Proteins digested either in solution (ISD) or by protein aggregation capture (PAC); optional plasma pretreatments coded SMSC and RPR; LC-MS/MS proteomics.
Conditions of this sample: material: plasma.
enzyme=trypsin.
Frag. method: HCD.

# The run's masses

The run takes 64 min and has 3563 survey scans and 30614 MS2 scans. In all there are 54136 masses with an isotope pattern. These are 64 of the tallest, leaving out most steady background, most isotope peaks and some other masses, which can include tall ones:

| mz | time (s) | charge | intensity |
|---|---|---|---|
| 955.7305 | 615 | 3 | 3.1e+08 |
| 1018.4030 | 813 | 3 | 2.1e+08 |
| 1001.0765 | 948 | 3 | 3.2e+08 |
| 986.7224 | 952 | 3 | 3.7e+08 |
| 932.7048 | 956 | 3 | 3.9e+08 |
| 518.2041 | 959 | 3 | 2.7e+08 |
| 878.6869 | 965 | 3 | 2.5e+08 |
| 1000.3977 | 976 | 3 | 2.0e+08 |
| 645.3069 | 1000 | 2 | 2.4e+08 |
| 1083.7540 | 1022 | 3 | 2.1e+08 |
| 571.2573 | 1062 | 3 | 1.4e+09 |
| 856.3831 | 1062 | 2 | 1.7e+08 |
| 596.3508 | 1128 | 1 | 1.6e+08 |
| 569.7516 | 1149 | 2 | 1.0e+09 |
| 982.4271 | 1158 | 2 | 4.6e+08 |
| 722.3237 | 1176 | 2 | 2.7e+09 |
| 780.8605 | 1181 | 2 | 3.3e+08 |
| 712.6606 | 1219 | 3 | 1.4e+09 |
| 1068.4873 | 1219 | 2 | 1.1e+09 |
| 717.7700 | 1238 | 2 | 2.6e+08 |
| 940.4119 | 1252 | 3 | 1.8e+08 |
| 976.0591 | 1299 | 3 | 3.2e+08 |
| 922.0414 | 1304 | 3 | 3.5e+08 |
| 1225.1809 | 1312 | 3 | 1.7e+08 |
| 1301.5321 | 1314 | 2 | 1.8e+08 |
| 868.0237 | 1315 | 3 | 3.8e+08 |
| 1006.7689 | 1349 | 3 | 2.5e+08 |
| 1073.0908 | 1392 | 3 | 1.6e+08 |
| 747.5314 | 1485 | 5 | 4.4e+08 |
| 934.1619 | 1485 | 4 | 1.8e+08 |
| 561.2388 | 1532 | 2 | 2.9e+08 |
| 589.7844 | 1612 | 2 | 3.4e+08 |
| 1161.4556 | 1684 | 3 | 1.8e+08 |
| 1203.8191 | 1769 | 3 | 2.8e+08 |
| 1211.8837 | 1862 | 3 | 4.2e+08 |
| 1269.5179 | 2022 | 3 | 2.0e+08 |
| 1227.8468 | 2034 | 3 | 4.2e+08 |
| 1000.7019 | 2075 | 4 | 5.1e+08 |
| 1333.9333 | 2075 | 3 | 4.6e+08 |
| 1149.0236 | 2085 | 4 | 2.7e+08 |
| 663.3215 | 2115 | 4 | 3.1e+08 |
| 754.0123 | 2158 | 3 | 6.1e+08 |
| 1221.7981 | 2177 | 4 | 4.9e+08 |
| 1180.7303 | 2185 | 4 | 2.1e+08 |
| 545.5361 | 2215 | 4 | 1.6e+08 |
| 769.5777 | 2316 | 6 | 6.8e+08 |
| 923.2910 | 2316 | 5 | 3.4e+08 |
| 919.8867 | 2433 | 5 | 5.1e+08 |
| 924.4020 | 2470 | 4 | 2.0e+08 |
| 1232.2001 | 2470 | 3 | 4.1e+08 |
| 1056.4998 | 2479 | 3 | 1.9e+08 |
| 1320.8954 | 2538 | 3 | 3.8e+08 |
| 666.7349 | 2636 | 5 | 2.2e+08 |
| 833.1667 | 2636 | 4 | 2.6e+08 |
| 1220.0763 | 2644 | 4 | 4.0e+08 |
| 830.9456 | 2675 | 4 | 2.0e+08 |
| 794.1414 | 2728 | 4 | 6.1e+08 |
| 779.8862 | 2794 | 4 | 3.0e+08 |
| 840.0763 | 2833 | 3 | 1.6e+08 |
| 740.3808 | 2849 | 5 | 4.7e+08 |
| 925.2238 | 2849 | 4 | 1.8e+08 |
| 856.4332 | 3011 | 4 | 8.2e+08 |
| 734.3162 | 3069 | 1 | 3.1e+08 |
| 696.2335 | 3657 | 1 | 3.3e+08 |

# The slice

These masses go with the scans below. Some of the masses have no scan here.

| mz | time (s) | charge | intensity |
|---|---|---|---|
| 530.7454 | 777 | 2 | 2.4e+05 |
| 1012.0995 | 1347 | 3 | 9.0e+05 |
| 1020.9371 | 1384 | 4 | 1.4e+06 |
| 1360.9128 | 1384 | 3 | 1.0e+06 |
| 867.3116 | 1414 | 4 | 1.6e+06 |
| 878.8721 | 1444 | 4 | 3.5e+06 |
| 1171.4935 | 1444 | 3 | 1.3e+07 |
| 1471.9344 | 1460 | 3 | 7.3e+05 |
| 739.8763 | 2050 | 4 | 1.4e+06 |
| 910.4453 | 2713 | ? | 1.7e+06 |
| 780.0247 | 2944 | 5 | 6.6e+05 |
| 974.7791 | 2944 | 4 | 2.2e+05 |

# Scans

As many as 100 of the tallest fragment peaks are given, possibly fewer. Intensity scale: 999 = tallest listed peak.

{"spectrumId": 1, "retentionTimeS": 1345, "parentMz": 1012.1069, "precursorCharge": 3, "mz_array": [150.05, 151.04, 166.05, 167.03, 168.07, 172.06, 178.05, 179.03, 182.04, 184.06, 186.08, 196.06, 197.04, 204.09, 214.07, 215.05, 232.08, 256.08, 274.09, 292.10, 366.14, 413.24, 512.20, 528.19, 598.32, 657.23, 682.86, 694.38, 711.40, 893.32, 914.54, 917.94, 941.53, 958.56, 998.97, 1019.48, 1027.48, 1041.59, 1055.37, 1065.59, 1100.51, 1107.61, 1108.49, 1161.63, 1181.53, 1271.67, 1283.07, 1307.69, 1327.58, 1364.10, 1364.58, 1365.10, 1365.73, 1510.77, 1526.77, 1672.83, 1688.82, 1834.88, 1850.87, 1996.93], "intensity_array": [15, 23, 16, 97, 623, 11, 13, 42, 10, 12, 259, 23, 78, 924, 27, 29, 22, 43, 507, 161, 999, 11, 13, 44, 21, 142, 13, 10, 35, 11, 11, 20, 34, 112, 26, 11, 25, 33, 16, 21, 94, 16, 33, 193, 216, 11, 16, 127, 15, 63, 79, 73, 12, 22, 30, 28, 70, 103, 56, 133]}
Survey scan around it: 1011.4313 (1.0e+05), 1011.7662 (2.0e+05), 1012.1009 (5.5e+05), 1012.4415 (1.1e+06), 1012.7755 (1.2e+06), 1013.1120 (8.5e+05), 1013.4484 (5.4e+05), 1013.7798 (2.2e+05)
Explained peaks: 168.07 oxonium HexNAc-2H2O, 186.08 oxonium HexNAc-H2O, 204.09 oxonium HexNAc, 274.09 oxonium NeuAc-H2O, 292.10 oxonium NeuAc, 366.14 oxonium HexHexNAc, 413.24 b4, 528.19 oxonium Hex2HexNAc, 598.32 b6, 657.23 oxonium HexHexNAcNeuAc, 682.86 Y2^2+, 694.38 b7-NH3, 711.40 b7, 958.56 Y0, 1161.63 Y1, 1526.77 Y3, 1688.82 Y4, 1850.87 Y5
Candidates, best first:
1) TPLTANITK plus an N-glycan near 2076 Da; its composition is open: 90%

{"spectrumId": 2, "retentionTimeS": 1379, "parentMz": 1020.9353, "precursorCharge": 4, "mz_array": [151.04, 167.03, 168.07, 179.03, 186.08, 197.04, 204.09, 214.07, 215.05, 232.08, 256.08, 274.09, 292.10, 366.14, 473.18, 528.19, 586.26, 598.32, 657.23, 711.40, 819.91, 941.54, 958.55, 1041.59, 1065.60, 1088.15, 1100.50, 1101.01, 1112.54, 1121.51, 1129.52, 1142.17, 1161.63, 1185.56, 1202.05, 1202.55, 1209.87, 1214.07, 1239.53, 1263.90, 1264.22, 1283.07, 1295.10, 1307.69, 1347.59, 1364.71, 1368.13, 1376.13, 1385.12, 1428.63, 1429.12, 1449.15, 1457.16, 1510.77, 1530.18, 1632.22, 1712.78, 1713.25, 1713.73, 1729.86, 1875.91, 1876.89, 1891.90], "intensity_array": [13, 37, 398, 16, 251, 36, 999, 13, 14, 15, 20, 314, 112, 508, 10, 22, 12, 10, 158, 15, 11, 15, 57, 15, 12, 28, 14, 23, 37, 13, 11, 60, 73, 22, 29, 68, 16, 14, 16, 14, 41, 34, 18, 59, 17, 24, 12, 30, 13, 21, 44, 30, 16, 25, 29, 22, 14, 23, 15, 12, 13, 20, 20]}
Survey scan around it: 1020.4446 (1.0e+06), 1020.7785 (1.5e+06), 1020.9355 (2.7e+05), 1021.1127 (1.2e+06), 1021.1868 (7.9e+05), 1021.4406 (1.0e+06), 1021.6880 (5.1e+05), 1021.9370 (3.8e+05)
Explained peaks: 168.07 oxonium HexNAc-2H2O, 186.08 oxonium HexNAc-H2O, 204.09 oxonium HexNAc, 274.09 oxonium NeuAc-H2O, 292.10 oxonium NeuAc, 366.14 oxonium HexHexNAc, 528.19 oxonium Hex2HexNAc, 598.32 b6, 657.23 oxonium HexHexNAcNeuAc, 711.40 b7, 958.55 Y0, 1161.63 Y1, 1307.69 Y1+Fuc, 1364.71 Y2, 1510.77 Y2+Fuc
Candidates, best first:
1) TPLTANITK with an N-glycan of about 3122 Da, composition not settled: 90%

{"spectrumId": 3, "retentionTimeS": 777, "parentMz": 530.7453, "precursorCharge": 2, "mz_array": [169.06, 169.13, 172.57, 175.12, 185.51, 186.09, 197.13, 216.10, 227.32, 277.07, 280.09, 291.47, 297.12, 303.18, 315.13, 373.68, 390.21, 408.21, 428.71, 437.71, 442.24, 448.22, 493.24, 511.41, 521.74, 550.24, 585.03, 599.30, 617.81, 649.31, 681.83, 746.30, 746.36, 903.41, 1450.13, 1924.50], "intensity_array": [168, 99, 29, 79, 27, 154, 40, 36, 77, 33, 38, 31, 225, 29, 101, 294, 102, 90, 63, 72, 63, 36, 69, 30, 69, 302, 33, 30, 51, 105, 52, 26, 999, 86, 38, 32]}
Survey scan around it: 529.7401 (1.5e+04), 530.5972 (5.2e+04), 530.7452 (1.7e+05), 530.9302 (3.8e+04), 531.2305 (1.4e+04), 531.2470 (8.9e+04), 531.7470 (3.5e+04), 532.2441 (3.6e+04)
Explained peaks: 169.06 b2-H2O, 169.13 internal PV-CO, 175.12 y1, 186.09 internal GQ, 197.13 internal PV, 216.10 internal SQ, 297.12 b3-H2O, 303.18 y2, 315.13 b3, 373.68 y6^2+, 390.21 y3, 428.71 y7-H2O^2+, 437.71 y7^2+, 493.24 b5-H2O, 521.74 precursor-H2O^2+, 550.24 y4, 649.31 y5, 746.36 y6
Candidates, best first:
1) EGQPVC[+57.0215]SQR: 99%

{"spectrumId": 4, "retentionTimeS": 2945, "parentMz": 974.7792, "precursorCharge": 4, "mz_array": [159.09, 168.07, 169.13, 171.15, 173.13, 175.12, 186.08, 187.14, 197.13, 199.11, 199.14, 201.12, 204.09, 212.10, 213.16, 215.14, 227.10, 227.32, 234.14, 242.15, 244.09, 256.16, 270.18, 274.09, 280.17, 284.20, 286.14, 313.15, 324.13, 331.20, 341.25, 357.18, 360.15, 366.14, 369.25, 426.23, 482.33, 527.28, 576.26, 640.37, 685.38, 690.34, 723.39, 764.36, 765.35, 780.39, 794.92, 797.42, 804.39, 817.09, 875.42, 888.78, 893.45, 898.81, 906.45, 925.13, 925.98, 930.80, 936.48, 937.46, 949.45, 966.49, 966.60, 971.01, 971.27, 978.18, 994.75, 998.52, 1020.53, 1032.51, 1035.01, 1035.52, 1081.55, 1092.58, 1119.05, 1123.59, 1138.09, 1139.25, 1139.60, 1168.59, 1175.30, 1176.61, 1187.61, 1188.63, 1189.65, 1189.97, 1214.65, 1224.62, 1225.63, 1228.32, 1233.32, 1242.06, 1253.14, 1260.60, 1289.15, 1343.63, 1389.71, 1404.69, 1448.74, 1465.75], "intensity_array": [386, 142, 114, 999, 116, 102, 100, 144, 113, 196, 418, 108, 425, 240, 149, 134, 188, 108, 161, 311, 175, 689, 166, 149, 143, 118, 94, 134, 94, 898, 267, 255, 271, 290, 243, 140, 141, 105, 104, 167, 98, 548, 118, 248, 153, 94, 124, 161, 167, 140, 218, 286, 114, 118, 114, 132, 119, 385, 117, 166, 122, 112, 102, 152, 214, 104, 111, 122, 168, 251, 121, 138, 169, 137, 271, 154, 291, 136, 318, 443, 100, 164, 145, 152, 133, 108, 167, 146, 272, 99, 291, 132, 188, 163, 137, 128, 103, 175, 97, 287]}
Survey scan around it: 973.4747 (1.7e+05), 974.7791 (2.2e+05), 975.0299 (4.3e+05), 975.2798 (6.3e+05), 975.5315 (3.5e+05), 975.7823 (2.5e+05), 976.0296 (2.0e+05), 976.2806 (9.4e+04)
Explained peaks: 159.09 immonium W, 171.15 a2, 199.14 b2, 234.14 y2, 256.16 b3, 270.18 internal VGL, 284.20 internal GLI, 313.15 internal PNT, 331.20 y3, 341.25 a4, 357.18 internal IQD, 360.15 internal PFD, 369.25 b4, 426.23 internal PNTI, 482.33 b5, 576.26 y5-NH3, 690.34 y6, 804.39 y7, 875.42 y8, 893.45 y15^2+, 966.60 b9, 1081.55 y18^2+, 1138.09 y19^2+, 1176.61 y30^3+, 1187.61 y20^2+, 1233.32 y32^3+, 1253.14 y21^2+, 1260.60 y11, 1465.75 y25^2+
Candidates, best first:
1) VVGLIQDLKPNTIMVLVNYIHFKAQWANPFDPSK: 90%

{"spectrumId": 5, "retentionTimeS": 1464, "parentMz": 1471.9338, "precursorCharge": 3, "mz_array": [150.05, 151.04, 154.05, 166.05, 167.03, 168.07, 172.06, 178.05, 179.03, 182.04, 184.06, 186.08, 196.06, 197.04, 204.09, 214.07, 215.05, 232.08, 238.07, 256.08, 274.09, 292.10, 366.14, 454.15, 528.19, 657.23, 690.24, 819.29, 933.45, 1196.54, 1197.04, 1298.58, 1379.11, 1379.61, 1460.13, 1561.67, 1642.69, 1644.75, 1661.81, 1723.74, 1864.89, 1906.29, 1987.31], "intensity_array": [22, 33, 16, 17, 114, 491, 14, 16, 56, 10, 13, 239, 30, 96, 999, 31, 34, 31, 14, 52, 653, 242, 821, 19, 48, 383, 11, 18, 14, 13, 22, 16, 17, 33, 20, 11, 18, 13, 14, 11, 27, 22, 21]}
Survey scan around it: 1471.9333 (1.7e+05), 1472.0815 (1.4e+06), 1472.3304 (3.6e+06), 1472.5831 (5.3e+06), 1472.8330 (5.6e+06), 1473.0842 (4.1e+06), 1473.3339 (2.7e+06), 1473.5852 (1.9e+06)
Explained peaks: no ion series assigned
Candidates, best first: unidentified

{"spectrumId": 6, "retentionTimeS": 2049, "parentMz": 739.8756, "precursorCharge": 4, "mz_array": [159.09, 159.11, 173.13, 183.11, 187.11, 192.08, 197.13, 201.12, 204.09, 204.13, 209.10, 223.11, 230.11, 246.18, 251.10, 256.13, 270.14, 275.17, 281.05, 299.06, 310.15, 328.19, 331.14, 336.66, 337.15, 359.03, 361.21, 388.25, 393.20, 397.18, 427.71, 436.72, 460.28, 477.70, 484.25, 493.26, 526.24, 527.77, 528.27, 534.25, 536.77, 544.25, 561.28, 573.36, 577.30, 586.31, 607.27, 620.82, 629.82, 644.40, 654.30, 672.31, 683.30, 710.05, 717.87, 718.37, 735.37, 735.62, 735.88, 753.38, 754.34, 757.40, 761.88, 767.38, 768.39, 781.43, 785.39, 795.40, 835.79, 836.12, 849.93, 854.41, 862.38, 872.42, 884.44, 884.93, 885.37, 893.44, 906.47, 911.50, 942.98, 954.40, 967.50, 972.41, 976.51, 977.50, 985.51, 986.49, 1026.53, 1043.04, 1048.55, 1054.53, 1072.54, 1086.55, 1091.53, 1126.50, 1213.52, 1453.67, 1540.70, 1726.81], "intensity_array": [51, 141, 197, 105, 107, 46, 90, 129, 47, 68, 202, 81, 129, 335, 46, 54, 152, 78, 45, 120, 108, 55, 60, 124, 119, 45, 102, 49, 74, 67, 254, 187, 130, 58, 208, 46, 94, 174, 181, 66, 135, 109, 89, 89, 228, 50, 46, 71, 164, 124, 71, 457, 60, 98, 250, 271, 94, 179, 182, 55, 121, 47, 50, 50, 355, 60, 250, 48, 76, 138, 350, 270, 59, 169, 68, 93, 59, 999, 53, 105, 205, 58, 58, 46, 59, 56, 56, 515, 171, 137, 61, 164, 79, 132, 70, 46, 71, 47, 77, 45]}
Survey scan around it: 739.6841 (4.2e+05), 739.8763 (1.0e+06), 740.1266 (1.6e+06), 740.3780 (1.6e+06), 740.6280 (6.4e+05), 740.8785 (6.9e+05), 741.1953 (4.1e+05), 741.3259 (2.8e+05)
Explained peaks: 159.11 internal SV-CO, 173.13 internal IS-CO, 183.11 internal IS-H2O, 187.11 internal SV, 201.12 internal IS, 209.10 b2, 223.11 internal SY-CO, 246.18 y2, 251.10 internal SY, 310.15 b3, 328.19 internal IVD, 336.66 b6^2+, 361.21 y3, 393.20 b7^2+, 397.18 b4, 427.71 b8-H2O^2+, 436.72 b8^2+, 460.28 y4, 484.25 b9-H2O^2+, 493.26 b9^2+, 526.24 b5-H2O, 527.77 b10-H2O^2+, 528.27 b10-H2O^2+ isotope, 536.77 b10^2+, 544.25 b5, 573.36 y5, 577.30 b11-H2O^2+, 586.31 b11^2+, 620.82 b12-H2O^2+, 629.82 b12^2+, 644.40 y6, 654.30 b6-H2O, 672.31 b6, 717.87 y14^2+, 718.37 y14^2+ isotope, 735.37 precursor-H2O^4+, 735.62 precursor-NH3^4+, 735.88 precursor-NH3^4+ isotope, 757.40 a7, 761.88 b14^2+, 767.38 b7-H2O, 768.39 y15^2+, 785.39 b7, 849.93 y16^2+, 854.41 b8-H2O, 872.42 b8, 884.44 y17-H2O^2+, 884.93 y17-NH3^2+, 893.44 y17^2+, 942.98 y18^2+, 967.50 b9-H2O, 976.51 y9, 985.51 b9, 986.49 y19^2+, 1043.04 y20^2+, 1054.53 b10-H2O, 1072.54 b10, 1086.55 y21^2+, 1091.53 b21^2+
Candidates, best first:
1) AHTSFQISLSVSYTGSRSASNMAIVDVK: 99%

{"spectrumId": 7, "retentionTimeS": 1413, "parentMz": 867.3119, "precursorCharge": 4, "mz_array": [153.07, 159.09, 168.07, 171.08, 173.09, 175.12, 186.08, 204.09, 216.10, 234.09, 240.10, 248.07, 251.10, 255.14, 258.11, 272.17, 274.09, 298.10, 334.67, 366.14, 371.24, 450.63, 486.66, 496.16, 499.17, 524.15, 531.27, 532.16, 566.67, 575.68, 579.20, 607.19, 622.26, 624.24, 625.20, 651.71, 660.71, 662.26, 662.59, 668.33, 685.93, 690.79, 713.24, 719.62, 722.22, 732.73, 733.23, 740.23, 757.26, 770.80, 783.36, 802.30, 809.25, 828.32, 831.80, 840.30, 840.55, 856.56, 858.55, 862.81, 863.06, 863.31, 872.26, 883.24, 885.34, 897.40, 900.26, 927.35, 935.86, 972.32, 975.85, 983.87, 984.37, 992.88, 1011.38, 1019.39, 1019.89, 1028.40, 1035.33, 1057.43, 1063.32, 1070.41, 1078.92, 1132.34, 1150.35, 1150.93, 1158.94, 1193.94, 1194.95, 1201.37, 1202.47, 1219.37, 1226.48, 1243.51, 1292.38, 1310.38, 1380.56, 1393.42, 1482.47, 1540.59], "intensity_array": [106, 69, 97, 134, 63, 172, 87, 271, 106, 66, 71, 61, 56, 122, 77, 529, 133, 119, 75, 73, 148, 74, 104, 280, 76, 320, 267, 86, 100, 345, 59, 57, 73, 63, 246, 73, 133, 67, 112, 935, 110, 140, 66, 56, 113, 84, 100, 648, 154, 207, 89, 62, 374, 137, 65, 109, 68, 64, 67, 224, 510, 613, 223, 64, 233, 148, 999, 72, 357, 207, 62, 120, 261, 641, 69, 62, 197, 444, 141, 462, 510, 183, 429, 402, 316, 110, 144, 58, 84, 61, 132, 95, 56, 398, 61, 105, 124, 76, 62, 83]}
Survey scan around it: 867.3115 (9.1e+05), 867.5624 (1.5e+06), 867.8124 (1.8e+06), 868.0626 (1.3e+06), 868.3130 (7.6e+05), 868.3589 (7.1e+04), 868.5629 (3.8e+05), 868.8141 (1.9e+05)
Explained peaks: 159.09 immonium W, 173.09 internal TA, 175.12 y1, 216.10 internal NT, 248.07 internal SC[+57.0215], 251.10 internal YS, 255.14 y2-NH3, 272.17 y2, 298.10 internal C[+57.0215]H, 334.67 y5^2+, 371.24 y3, 450.63 b7^2+, 496.16 a4, 524.15 b4, 531.27 y4, 532.16 b8^2+, 566.67 b9-H2O^2+, 575.68 b9^2+, 607.19 b5-H2O, 622.26 y9^2+, 624.24 y14^3+, 625.20 b5, 662.26 y15^3+, 662.59 y15^3+ isotope, 668.33 y5, 685.93 y16^3+, 690.79 y10^2+, 719.62 y17^3+, 722.22 b6-H2O, 732.73 b12-H2O^2+, 733.23 b12-NH3^2+, 740.23 b6, 770.80 y11^2+, 783.36 y6, 828.32 y12^2+, 862.81 precursor-H2O^4+, 863.06 precursor-NH3^4+, 863.31 precursor-NH3^4+ isotope, 872.26 a7, 883.24 b7-NH3, 885.34 y13^2+, 897.40 y7, 900.26 b7, 927.35 y14-NH3^2+, 935.86 y14^2+, 983.87 y15-H2O^2+, 984.37 y15-NH3^2+, 992.88 y15^2+, 1019.39 y16-H2O^2+, 1019.89 y16-NH3^2+, 1028.40 y16^2+, 1035.33 b17-NH3^2+, 1057.43 y8, 1063.32 b8, 1070.41 y17-NH3^2+, 1078.92 y17^2+, 1132.34 b9-H2O, 1150.35 b9, 1158.94 y18^2+, 1193.94 y19-NH3^2+, 1226.48 y9-NH3, 1243.51 y9, 1292.38 b10-H2O, 1310.38 b10, 1380.56 y10, 1393.42 b11-H2O, 1482.47 b12, 1540.59 y11
Candidates, best first:
1) C[+39.9949]DQHTDC[+57.0215]YSC[+57.0215]TANTNDC[+57.0215]HWC[+57.0215]NDHC[+57.0215]VPR: 70%

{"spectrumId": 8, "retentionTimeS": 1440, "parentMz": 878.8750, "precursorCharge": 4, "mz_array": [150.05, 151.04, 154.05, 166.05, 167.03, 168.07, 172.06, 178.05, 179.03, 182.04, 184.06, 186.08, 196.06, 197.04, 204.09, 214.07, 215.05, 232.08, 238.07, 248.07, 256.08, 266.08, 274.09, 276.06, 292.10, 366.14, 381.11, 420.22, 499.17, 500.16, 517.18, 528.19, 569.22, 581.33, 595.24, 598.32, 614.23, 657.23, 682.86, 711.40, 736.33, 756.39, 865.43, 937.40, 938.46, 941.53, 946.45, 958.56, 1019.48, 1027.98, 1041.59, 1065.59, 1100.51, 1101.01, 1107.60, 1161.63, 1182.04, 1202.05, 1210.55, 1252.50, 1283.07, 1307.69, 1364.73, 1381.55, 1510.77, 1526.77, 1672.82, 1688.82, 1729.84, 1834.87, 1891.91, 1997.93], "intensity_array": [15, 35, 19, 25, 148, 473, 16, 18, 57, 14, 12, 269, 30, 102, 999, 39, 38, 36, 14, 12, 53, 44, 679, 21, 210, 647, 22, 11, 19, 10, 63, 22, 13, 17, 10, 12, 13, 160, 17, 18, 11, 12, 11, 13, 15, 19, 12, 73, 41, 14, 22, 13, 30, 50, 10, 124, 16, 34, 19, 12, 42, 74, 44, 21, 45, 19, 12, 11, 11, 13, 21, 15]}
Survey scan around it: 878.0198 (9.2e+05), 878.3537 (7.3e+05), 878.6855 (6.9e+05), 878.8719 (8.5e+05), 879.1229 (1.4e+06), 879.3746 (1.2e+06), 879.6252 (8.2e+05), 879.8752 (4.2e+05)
Explained peaks: 168.07 oxonium HexNAc-2H2O, 186.08 oxonium HexNAc-H2O, 204.09 oxonium HexNAc, 274.09 oxonium NeuAc-H2O, 292.10 oxonium NeuAc, 366.14 oxonium HexHexNAc, 528.19 oxonium Hex2HexNAc, 581.33 Y1^2+, 598.32 b6, 657.23 oxonium HexHexNAcNeuAc, 682.86 Y2^2+, 711.40 b7, 958.56 Y0, 1161.63 Y1, 1307.69 Y1+Fuc, 1364.73 Y2, 1510.77 Y2+Fuc, 1526.77 Y3, 1688.82 Y4
Candidates, best first:
1) TPLTAN[+2553.9097]ITK: 90%

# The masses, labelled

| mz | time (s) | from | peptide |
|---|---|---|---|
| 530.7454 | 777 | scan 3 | EGQPVC[+57.0215]SQR |
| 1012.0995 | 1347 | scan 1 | TPLTANITK carrying about 2076 Da of N-glycan of unsettled composition |
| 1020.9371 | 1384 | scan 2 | TPLTANITK with an N-glycan of about 3122 Da, composition not settled |
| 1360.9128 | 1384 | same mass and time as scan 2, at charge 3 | TPLTANITK plus an N-glycan near 3122 Da; its composition is open |
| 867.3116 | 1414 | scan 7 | C[+39.9949]DQHTDC[+57.0215]YSC[+57.0215]TANTNDC[+57.0215]HWC[+57.0215]NDHC[+57.0215]VPR (uncertain) |
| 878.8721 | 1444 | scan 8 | TPLTAN[+2553.9097]ITK |
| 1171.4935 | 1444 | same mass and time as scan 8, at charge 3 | TPLTAN[+2553.9097]ITK |
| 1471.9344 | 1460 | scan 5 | unknown |
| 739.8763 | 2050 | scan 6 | AHTSFQISLSVSYTGSRSASNMAIVDVK |
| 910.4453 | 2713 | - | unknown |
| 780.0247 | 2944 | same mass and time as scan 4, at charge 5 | VVGLIQDLKPNTIMVLVNYIHFKAQWANPFDPSK |
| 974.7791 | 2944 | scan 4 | VVGLIQDLKPNTIMVLVNYIHFKAQWANPFDPSK |